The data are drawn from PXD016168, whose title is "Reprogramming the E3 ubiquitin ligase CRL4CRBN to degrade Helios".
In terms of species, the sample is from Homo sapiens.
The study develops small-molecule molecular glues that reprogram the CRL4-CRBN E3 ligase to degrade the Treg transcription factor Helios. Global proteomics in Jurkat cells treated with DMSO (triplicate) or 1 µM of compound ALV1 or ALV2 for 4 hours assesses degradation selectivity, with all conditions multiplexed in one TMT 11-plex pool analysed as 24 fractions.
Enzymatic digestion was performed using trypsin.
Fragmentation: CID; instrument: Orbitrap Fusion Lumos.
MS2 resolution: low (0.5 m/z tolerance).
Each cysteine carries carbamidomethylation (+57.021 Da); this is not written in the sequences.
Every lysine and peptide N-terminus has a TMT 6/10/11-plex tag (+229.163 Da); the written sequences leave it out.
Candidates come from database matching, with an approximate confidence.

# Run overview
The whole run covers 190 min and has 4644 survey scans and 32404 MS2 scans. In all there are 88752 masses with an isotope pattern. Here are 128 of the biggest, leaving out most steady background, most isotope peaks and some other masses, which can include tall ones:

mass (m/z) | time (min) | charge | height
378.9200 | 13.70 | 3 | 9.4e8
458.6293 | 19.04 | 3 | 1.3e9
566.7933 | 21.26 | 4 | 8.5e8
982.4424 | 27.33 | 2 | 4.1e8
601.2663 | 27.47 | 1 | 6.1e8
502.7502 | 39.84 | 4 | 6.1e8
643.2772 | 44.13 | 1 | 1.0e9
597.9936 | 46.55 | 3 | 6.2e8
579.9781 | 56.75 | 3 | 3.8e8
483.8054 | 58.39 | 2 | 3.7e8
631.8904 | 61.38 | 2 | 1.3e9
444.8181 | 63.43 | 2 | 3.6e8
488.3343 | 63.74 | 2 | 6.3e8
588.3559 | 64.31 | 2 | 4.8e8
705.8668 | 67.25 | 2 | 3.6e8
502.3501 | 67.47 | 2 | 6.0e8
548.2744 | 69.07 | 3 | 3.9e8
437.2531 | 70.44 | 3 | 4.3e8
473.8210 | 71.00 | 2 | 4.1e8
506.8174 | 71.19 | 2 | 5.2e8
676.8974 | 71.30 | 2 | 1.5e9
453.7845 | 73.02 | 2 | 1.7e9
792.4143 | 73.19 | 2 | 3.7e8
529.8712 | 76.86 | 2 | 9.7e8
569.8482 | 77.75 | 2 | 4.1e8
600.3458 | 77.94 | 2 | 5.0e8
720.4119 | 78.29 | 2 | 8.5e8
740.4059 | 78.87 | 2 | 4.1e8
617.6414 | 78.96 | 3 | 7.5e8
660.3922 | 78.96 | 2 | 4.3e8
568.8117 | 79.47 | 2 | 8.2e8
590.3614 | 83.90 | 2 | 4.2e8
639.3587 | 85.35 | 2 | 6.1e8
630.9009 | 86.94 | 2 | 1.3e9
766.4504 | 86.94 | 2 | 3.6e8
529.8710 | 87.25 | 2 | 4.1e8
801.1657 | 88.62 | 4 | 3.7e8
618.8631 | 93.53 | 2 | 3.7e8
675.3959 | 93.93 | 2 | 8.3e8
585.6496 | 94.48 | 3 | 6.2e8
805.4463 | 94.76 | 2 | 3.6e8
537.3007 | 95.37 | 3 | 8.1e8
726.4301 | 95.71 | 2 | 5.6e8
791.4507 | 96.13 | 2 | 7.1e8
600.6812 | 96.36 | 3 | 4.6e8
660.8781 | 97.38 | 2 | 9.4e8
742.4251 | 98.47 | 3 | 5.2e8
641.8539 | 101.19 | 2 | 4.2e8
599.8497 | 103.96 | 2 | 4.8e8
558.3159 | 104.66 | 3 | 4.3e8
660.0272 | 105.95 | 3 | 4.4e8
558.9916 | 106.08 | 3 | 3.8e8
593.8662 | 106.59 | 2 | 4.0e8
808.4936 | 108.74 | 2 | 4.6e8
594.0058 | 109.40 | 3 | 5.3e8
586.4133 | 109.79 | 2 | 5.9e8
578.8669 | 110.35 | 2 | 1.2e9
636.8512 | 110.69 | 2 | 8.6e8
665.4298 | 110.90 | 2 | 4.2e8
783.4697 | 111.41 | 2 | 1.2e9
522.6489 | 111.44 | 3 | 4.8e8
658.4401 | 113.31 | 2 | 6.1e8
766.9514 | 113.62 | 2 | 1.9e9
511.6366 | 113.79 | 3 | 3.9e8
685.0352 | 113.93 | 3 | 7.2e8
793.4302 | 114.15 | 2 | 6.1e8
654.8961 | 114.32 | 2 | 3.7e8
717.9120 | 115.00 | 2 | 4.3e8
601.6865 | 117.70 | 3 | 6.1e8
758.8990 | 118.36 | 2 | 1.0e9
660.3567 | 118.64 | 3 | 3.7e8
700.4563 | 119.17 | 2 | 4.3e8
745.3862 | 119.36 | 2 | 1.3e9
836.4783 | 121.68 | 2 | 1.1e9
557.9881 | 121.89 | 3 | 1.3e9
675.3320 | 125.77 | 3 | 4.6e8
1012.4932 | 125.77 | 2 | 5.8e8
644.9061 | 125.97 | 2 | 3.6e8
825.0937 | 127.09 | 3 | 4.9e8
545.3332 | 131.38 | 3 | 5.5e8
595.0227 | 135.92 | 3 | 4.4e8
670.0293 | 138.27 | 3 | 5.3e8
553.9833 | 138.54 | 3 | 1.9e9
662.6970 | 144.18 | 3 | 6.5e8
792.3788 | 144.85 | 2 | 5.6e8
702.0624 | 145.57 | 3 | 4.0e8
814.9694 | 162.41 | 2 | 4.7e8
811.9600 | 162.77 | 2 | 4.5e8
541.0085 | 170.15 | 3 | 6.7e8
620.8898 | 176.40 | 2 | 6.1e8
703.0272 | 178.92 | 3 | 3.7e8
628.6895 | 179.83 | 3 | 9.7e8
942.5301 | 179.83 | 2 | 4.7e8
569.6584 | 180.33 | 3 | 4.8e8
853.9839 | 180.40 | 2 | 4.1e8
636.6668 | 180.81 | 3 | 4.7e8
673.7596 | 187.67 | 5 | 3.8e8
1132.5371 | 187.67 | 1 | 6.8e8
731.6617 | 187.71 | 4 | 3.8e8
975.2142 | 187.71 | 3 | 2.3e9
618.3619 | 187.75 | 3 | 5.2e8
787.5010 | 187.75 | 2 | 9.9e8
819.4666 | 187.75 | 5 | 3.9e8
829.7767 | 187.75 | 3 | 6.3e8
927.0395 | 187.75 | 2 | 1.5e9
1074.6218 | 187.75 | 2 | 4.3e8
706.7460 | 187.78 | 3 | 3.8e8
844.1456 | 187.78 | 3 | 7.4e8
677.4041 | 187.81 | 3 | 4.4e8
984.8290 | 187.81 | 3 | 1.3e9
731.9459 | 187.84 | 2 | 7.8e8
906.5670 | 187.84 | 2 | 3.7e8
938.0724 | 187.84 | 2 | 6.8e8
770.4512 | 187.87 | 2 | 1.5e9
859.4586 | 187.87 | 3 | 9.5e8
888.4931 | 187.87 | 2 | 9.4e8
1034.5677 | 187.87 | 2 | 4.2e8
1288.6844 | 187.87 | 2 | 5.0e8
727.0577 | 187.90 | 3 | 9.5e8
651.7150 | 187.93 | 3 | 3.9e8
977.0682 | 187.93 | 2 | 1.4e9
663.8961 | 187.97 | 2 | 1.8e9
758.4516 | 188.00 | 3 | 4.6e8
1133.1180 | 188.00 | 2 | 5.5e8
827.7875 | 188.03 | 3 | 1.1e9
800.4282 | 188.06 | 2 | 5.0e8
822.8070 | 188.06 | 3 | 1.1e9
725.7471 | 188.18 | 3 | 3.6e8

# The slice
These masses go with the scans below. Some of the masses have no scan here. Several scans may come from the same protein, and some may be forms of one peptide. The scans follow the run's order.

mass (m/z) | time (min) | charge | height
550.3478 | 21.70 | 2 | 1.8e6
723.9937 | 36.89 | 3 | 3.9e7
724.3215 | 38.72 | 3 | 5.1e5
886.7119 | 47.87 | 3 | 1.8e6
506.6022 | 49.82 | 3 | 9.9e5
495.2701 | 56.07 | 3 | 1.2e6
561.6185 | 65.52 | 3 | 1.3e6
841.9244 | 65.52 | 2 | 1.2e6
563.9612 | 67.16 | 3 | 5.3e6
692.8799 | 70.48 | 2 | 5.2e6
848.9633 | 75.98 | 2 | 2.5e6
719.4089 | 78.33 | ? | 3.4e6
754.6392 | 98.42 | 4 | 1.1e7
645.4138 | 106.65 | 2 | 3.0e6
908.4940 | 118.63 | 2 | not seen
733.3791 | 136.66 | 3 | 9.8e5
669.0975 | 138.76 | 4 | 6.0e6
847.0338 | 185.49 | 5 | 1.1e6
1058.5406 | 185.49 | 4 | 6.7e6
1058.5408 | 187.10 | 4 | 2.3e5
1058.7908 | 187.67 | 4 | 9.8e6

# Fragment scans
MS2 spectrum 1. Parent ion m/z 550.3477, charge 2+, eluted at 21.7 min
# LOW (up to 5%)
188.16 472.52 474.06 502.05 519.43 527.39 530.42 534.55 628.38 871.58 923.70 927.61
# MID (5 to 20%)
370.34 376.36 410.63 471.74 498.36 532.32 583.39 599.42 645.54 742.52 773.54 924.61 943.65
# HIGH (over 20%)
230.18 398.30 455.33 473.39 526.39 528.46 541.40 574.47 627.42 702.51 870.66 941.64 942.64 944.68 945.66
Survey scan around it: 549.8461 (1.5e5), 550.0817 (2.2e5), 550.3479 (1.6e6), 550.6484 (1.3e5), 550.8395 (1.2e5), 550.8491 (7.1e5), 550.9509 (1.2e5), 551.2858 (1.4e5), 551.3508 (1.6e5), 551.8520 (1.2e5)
Marked peaks: {"y2": 473.39, "b5": 627.42, "y5": 702.51, "b4": 526.39, "b2": 398.30, "p-H2O^2": 541.40, "y3": 574.47, "b3": 455.33, "y1": 376.36, "y4": 645.54, "y6": 773.54, "a2": 370.34, "a4": 498.36, "a5": 599.42, "b4 M+1": 527.39}
Plausible peptides:
* PAGATPK (99%)
Protein: Histone H1.5 (H1-5, P16401)

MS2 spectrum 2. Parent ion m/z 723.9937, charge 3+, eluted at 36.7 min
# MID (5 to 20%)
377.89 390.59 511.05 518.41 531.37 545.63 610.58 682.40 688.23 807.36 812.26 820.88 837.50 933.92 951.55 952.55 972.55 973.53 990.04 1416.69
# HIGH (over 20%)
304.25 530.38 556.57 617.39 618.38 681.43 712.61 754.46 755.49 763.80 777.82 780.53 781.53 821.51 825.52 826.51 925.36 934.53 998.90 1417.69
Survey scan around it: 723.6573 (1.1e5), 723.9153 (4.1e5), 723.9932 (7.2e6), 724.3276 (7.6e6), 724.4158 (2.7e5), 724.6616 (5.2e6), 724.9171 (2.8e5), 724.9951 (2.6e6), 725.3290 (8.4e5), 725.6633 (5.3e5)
Marked peaks: {"y5": 617.39, "y4": 530.38, "b11^2": 777.82, "y6": 754.46, "b4": 780.53, "b7^2": 556.57, "y2": 304.25, "y7": 825.52, "b3": 681.43, "y5 M+1": 618.38, "b4 M+1": 781.53, "b15^2": 998.90, "b6": 951.55, "b10": 1416.69, "y4 M+1": 531.37, "y6^2": 377.89, "b2": 518.41, "b3 M+1": 682.40, "y8": 972.55, "b5": 837.50, "b12^2": 820.88, "y10^2": 610.58, "b14^2": 933.92}
Plausible peptides:
* CQYVGNCSFAHSPEER (99%)
Protein: Zinc finger CCCH domain-containing protein 7A (ZC3H7A, Q8IWR0) (or a close relative)

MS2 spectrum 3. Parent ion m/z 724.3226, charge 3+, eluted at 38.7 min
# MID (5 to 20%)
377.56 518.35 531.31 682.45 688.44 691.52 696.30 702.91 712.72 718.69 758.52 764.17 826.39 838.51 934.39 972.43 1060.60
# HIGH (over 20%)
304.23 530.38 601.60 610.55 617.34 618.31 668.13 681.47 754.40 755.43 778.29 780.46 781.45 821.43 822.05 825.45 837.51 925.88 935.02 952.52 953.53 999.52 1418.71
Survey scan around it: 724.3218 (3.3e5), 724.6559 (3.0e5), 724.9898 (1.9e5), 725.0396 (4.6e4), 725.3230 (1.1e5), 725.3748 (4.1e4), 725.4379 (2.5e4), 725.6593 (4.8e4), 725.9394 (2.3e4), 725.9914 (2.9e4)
Compared with scan 2, the neutral mass is about 0.99 Da heavier. The peaks in common include scan 2's b11^2, b14^2, y2, y5, y6, y7, y8 and y10^2.
Marked peaks: {"y10^2": 610.55, "b6": 952.52, "y5": 617.34, "y6": 754.40, "b4": 780.46, "y4 or y9^2": 530.38, "b11^2": 778.29, "y2": 304.23, "b4 M+1": 781.45, "y5 M+1": 618.31, "b3": 681.47, "y6 M+1": 755.43, "b12^2": 821.43, "b5": 837.51, "y7": 825.45, "y11^2": 668.13, "b2": 518.35, "y8": 972.43, "y7 M+1": 826.39, "p-H2O^3": 718.69, "y12^2": 696.30, "b14^2": 934.39, "b5 M+1": 838.51}
Plausible peptides:
* CQYVGN(+0.98)CSFAHSPEER (98%)
Protein: Zinc finger CCCH domain-containing protein 7A (ZC3H7A, Q8IWR0) (or a close relative)

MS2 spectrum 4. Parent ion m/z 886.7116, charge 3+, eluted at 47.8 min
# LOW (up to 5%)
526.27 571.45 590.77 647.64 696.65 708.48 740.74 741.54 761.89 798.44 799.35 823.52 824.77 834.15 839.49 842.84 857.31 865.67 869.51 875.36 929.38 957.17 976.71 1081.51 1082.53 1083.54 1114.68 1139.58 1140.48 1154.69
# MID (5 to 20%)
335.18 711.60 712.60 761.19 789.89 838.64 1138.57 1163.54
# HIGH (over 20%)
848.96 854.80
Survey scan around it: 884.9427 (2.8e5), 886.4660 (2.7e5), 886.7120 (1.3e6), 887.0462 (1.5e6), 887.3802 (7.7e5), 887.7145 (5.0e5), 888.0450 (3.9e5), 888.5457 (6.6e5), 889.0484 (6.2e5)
Marked peaks: {"b14-H3PO4^2": 838.64, "b11^2": 761.19, "y11": 1138.57, "y2": 335.18, "b12-H3PO4^2": 740.74, "y11 M+1": 1139.58, "y7": 798.44, "b4": 708.48, "y10": 1081.51, "b10-H3PO4^2": 647.64, "b3": 571.45, "b5": 875.36}
Plausible peptides:
* DLLHS(+79.97)EGSENEGPVSSSSSDCR (75%)
* DLLHSEGS(+79.97)ENEGPVSSSSSDCR (20%)
The site of the modification is ambiguous.
Protein: Serine/threonine-protein phosphatase 4 regulatory subunit 2 (PPP4R2, Q9NY27)

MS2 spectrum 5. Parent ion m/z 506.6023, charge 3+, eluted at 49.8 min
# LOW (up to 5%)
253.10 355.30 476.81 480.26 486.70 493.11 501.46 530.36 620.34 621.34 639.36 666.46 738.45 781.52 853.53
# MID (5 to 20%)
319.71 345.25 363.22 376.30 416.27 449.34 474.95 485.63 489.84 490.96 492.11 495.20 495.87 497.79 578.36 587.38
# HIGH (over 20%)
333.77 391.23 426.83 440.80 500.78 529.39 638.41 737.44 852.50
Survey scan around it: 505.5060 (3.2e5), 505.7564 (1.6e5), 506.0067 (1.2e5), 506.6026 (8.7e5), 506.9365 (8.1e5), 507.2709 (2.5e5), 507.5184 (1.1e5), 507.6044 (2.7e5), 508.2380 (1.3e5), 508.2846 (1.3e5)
Marked peaks: {"b5^2": 391.23, "y5": 638.41, "b6^2": 440.80, "b3": 529.39, "y7": 852.50, "y6": 737.44, "y7^2": 426.83, "b4^2": 333.77, "p-H2O^3": 500.78, "y8^2": 495.20, "y5^2": 319.71, "y3": 363.22, "y10^2": 587.38, "b2": 416.27, "b4": 666.46, "y5 M+1": 639.36, "y7 M+1": 853.53, "b5": 781.52, "a3": 501.46, "y5-H2O": 620.34, "b3 M+1": 530.36, "y6 M+1": 738.45}
Plausible peptides:
* DALHDVQFSTR (99%)
Protein: Phosphatidylinositol 4-phosphate 3-kinase C2 domain-containing subunit alpha (PIK3C2A, O00443)

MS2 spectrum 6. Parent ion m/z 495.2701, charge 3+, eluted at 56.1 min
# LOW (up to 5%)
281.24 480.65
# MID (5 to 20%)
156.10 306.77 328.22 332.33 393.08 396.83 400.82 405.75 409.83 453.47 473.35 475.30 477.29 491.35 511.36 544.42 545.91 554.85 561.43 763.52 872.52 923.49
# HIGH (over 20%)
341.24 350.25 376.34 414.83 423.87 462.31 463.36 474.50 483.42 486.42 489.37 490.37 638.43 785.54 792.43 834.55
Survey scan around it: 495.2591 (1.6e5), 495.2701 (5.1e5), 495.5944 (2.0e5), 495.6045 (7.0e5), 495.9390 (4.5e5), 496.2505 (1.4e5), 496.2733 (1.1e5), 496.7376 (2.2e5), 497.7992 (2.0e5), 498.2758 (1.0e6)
Marked peaks: {"p-H2O^3": 489.37, "a3": 483.42, "y1": 376.34, "y3": 638.43, "b6-H2O^2": 414.83, "b5-H2O^2": 341.24, "b6^2": 423.87, "y4": 785.54, "b5^2": 350.25, "b8^2": 554.85, "b4^2": 306.77, "b3": 511.36, "y2": 491.35, "y2-H2O": 473.35, "b8-H2O^2": 545.91, "y5": 872.52}
Plausible peptides:
* SGHTSFFDK (99%)
Protein: Nuclear distribution protein nudE-like 1 (NDEL1, Q9GZM8)

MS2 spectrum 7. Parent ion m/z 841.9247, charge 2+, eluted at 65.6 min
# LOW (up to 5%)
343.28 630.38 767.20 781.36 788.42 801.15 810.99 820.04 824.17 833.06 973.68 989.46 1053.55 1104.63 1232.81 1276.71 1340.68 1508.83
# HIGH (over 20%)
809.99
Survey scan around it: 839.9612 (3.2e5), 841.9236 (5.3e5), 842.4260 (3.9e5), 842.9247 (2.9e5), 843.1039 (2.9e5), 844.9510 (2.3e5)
Marked peaks: {"y12": 1340.68, "p-H2O^2": 833.06, "b9": 1104.63, "b10": 1232.81, "b8": 973.68, "b12": 1508.83}
Plausible peptides:
* ISSLGSQAMQM(+15.99)ER (90%)
Protein: Breakpoint cluster region protein (BCR, P11274)

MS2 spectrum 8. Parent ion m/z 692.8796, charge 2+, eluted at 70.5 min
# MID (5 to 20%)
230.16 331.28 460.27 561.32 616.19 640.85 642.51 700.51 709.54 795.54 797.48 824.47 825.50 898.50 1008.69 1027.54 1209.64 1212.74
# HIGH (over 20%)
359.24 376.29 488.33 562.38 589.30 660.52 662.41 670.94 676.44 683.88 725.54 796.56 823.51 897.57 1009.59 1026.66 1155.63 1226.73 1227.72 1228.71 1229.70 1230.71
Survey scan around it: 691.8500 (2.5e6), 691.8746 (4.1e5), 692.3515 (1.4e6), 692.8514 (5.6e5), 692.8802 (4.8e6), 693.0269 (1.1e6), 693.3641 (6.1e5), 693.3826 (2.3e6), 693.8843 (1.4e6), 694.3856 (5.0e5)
Marked peaks: {"b4": 660.52, "b5": 823.51, "y5": 897.57, "y2": 562.38, "y3": 725.54, "y6": 1026.66, "b2": 488.33, "p-H2O^2": 683.88, "y1": 376.29, "b6": 1009.59, "y4": 796.56, "b3": 589.30, "b1": 359.24, "y4 M+1": 797.48, "b5 M+1": 824.47, "a5": 795.54, "y6 M+1": 1027.54, "a1": 331.28, "a2": 460.27, "b4-H2O": 642.51, "y5 M+1": 898.50, "y6-H2O": 1008.69, "a3": 561.32}
Plausible peptides:
* EETAYWK (99%)
Protein: Nuclear distribution protein nudE-like 1 (NDEL1, Q9GZM8)

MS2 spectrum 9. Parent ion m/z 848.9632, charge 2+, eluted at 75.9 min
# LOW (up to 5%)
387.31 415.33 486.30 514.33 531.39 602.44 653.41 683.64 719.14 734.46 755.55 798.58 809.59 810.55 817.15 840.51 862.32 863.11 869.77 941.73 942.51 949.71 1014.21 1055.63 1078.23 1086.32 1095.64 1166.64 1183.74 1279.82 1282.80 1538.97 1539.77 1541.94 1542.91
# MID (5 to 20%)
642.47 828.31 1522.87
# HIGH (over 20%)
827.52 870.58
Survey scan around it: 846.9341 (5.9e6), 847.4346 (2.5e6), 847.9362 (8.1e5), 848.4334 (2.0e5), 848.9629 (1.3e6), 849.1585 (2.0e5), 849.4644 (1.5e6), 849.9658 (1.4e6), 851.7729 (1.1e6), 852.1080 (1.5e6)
Marked peaks: {"b6": 870.58, "y7": 827.52, "b12": 1522.87, "b4": 642.47, "b2": 415.33, "y10": 1183.74, "b5": 755.55, "y8": 942.51, "y11": 1282.80, "b10": 1279.82, "b8": 1095.64, "y4": 531.39, "y5": 602.44, "a2": 387.31}
Plausible peptides:
* GQVQLDPQALQDR (99%)
Protein: Breakpoint cluster region protein (BCR, P11274)

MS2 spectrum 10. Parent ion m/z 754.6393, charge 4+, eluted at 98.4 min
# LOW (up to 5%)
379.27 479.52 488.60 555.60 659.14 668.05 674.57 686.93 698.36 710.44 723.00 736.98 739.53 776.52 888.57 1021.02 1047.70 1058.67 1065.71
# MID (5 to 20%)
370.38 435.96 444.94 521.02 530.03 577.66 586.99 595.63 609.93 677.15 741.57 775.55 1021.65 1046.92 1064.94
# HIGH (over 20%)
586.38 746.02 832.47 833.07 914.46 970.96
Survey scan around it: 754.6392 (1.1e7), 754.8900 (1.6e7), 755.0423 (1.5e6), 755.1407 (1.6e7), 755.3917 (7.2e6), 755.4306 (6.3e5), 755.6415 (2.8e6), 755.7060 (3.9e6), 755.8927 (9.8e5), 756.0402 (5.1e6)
Marked peaks: {"y15^2": 832.47, "y17^2": 970.96, "y19^2": 1064.94, "b10^2": 677.15, "b6^2": 444.94, "b6": 888.57, "b8-H2O": 1058.67, "y18^2": 1021.02, "b4": 674.57}
Plausible peptides:
* QQSTTLSTLYPSTSSLLTNHQHEGR (90%)
Protein: Signal transducing adapter molecule 1 (STAM, Q92783)

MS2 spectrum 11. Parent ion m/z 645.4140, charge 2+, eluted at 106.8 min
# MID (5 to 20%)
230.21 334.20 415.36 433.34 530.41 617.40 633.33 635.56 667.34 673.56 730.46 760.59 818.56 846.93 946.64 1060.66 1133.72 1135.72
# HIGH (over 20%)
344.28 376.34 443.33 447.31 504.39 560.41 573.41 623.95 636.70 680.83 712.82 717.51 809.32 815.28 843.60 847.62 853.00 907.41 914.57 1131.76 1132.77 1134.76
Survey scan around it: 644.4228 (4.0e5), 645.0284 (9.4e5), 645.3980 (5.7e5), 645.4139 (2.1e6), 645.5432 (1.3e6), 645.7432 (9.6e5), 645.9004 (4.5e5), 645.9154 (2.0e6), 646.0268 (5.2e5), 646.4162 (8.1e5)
Marked peaks: {"p-H2O^2": 636.70, "y1": 376.34, "y6": 847.62, "b6": 843.60, "y3": 560.41, "b7": 914.57, "b1": 344.28, "y2": 447.31, "b2": 443.33, "b5": 730.46, "y7": 946.64, "y5": 760.59, "a2": 415.36, "b3": 530.41, "y4": 673.56, "b4": 617.40}
Plausible peptides:
* NVSSLLAK (99%)
Protein: Phosphatidylinositol 4-phosphate 3-kinase C2 domain-containing subunit alpha (PIK3C2A, O00443)

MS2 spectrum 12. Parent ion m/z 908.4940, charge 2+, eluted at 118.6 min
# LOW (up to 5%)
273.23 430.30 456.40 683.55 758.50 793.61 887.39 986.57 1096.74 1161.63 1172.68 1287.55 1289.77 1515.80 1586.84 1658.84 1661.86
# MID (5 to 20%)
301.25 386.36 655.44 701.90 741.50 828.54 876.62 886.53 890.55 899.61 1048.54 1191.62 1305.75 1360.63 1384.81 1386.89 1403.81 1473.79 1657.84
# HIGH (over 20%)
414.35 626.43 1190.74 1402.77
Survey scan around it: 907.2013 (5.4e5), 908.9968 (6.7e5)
Marked peaks: {"y12": 1190.74, "y14": 1402.77, "b4": 626.43, "b2": 414.35, "b1": 301.25, "y14^2": 701.90, "y12 M+1": 1191.62, "y14-H2O": 1384.81, "y13": 1305.75, "p-H2O^2": 899.61, "a2": 386.36, "a5": 655.44, "b12": 1386.89, "y7": 741.50, "y14 M+1": 1403.81, "y8": 828.54, "y10": 986.57, "y4": 430.30, "b5": 683.55, "y15": 1515.80, "y13-H2O": 1287.55, "y15^2": 758.50, "y9-H2O^2": 456.40, "a1": 273.23}
Plausible peptides:
* AIPN(+0.98)GFGTSPLTPSAR (99%)
Protein: Nuclear distribution protein nudE-like 1 (NDEL1, Q9GZM8)

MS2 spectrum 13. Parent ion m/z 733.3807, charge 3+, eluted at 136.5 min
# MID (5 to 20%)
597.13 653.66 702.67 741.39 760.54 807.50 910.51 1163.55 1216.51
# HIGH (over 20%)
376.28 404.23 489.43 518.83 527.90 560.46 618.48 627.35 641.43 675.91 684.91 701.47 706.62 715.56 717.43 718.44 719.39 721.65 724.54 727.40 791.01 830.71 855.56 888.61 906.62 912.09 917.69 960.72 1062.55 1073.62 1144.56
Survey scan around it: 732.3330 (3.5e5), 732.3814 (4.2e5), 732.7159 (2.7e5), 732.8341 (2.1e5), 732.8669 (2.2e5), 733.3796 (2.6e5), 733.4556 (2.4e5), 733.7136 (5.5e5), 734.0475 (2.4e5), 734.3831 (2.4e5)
Marked peaks: {"b9-H2O^2": 675.91, "y4": 717.43, "b9^2": 684.91, "y3": 618.48, "b11^2": 791.01, "b12^2": 855.56, "b7": 1144.56, "y6": 917.69, "b8^2": 641.43, "y1": 376.28, "y5": 830.71, "y2": 489.43, "b13^2": 912.09, "b6": 1073.62, "p-H2O^3": 727.40, "y7^2": 527.90, "b10^2": 741.39, "b5": 910.51}
Plausible peptides:
* EDECFYAHSLVELK (99%)
Protein: Zinc finger CCCH domain-containing protein 7A (ZC3H7A, Q8IWR0)

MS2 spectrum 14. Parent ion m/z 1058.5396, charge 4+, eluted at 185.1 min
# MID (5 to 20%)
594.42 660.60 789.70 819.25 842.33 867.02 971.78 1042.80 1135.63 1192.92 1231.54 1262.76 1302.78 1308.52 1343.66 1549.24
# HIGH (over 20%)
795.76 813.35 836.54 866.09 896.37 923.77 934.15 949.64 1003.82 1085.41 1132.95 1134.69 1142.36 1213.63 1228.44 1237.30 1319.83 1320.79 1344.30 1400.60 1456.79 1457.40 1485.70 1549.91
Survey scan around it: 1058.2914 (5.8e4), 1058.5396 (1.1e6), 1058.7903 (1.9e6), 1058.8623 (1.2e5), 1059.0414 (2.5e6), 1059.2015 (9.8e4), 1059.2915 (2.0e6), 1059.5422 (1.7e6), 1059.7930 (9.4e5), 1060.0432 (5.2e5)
Marked peaks: {"y5": 836.54, "b23^2": 1400.60, "b24^2": 1456.79, "b20^2": 1228.44, "y10": 1319.83, "b17^2": 1085.41, "b15^2": 923.77, "y8": 1134.69, "b16^2": 1003.82, "b25^2": 1485.70, "b18^2": 1142.36, "y6": 949.64, "y10 M+1": 1320.79, "b19^2": 1192.92, "b21^2": 1308.52, "y10^2": 660.60, "b22^2": 1343.66, "y3": 594.42, "y10-NH3": 1302.78, "b26^2": 1549.24, "y9": 1262.76, "y8 M+1": 1135.63}
Plausible peptides:
* VVPENLGLQEGTHELCYNTACALIGQGQLNQAM(+15.99)K (90%)
Protein: Signal recognition particle subunit SRP72 (SRP72, O76094)

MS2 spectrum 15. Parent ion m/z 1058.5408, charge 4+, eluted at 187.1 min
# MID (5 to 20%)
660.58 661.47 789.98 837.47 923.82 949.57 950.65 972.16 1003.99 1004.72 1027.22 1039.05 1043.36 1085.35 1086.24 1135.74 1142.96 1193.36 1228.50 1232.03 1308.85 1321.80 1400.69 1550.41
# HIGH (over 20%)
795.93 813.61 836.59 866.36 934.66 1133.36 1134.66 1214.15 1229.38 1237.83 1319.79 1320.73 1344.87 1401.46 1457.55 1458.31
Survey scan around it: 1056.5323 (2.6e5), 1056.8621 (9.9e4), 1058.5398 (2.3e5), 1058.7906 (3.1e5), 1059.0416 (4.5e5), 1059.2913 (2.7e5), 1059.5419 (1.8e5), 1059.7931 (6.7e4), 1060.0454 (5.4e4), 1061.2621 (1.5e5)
Same precursor as scan 14, but 2 min later. Recurring here: that scan's b16^2, b17^2, b20^2, y5, y6, y8, y10 and y10^2.
Marked peaks: {"b18-H2O^2": 1133.36, "y5": 836.59, "y10": 1319.79, "y10 M+1": 1320.73, "y8": 1134.66, "b17^2": 1085.35, "y5 M+1": 837.47, "b20^2": 1228.50, "b15^2": 923.82, "b16^2": 1003.99, "y6": 949.57, "y8 M+1": 1135.74, "b10": 1308.85, "y10^2": 660.58, "y6 M+1": 950.65}
Plausible peptides:
* VVPENLGLQEGTHELCYNTACALIGQGQLNQAM(+15.99)K (90%)
Protein: Signal recognition particle subunit SRP72 (SRP72, O76094)

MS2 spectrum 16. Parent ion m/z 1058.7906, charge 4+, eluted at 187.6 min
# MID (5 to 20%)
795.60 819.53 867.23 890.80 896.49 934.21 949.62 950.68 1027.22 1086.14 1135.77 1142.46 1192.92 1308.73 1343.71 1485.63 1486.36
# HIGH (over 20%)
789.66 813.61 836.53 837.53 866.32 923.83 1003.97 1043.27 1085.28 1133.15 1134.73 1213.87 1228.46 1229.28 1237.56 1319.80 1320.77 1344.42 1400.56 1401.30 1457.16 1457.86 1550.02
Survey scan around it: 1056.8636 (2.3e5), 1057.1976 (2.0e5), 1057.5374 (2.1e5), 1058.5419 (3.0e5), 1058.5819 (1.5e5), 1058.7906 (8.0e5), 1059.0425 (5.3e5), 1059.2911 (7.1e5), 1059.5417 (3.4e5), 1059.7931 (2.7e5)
Marked peaks: {"b18-H2O^2": 1133.15, "b24^2": 1457.16, "y5": 836.53, "b23^2": 1400.56, "b20^2": 1228.46, "b15^2": 923.83, "y10": 1319.80, "y8": 1134.73, "b17^2": 1085.28, "y10 M+1": 1320.77, "b16^2": 1003.97, "y5 M+1": 837.53, "y6": 949.62, "b10": 1308.73, "y5-NH3": 819.53, "b18^2": 1142.46, "b22^2": 1343.71, "y8 M+1": 1135.77, "b19^2": 1192.92, "b25^2": 1485.63}
Plausible peptides:
* VVPENLGLQEGTHELCYNTACALIGQGQLNQAM(+15.99)K as its M+1 isotope (35%)
* VVPEN(+0.98)LGLQEGTHELCYNTACALIGQGQLNQAM(+15.99)K (25%)
* VVPENLGLQ(+0.98)EGTHELCYNTACALIGQGQLNQAM(+15.99)K (10%)
* VVPENLGLQEGTHELCYN(+0.98)TACALIGQGQLNQAM(+15.99)K (5%)
Protein: Signal recognition particle subunit SRP72 (SRP72, O76094), if the peptide is right

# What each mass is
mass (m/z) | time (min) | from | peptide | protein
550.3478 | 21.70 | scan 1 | PAGATPK | H1-5
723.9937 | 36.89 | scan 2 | CQYVGNCSFAHSPEER | ZC3H7A (or a close relative)
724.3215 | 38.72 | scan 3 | CQYVGN(+0.98)CSFAHSPEER | ZC3H7A (or a close relative)
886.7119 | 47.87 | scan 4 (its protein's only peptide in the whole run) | DLLHS(+79.97)EGSENEGPVSSSSSDCR (site uncertain) | PPP4R2 (rests on one peptide)
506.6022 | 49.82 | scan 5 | DALHDVQFSTR | PIK3C2A
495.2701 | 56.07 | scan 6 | SGHTSFFDK | NDEL1
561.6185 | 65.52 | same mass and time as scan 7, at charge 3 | ISSLGSQAMQM(+15.99)ER | BCR
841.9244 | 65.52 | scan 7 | ISSLGSQAMQM(+15.99)ER | BCR
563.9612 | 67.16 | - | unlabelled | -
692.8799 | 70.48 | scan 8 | EETAYWK | NDEL1
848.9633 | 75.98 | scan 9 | GQVQLDPQALQDR | BCR
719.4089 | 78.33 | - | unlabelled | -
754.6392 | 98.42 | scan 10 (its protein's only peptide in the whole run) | QQSTTLSTLYPSTSSLLTNHQHEGR | STAM (rests on one peptide)
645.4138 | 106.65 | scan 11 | NVSSLLAK | PIK3C2A
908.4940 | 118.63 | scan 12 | AIPN(+0.98)GFGTSPLTPSAR | NDEL1
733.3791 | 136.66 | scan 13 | EDECFYAHSLVELK | ZC3H7A
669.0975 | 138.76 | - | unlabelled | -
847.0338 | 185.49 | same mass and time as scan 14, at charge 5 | VVPENLGLQEGTHELCYNTACALIGQGQLNQAM(+15.99)K | SRP72
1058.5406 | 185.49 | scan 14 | VVPENLGLQEGTHELCYNTACALIGQGQLNQAM(+15.99)K | SRP72
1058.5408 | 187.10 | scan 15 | VVPENLGLQEGTHELCYNTACALIGQGQLNQAM(+15.99)K | SRP72
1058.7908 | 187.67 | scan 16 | VVPENLGLQEGTHELCYNTACALIGQGQLNQAM(+15.99)K as its M+1 isotope (only a guess) | SRP72, if the peptide is right

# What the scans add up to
- Scans 2, 3 and 13: 2 peptides of Zinc finger CCCH domain-containing protein 7A (ZC3H7A, Q8IWR0). These scans cover residues 646-659 and 784-799 of its 971 residues. 1 of the peptides could also come from a close relative.
- Scans 5 and 11: 2 peptides of Phosphatidylinositol 4-phosphate 3-kinase C2 domain-containing subunit alpha (PIK3C2A, O00443). These scans cover residues 294-301 and 1016-1026 of its 1686 residues.
- Scans 6, 8 and 12: 3 peptides of Nuclear distribution protein nudE-like 1 (NDEL1, Q9GZM8). These scans cover residues 14-20, 234-249 and 306-314 of its 345 residues.
- Scans 7 and 9: 2 peptides of Breakpoint cluster region protein (BCR, P11274). These scans cover residues 200-212 and 1001-1013 of its 1271 residues.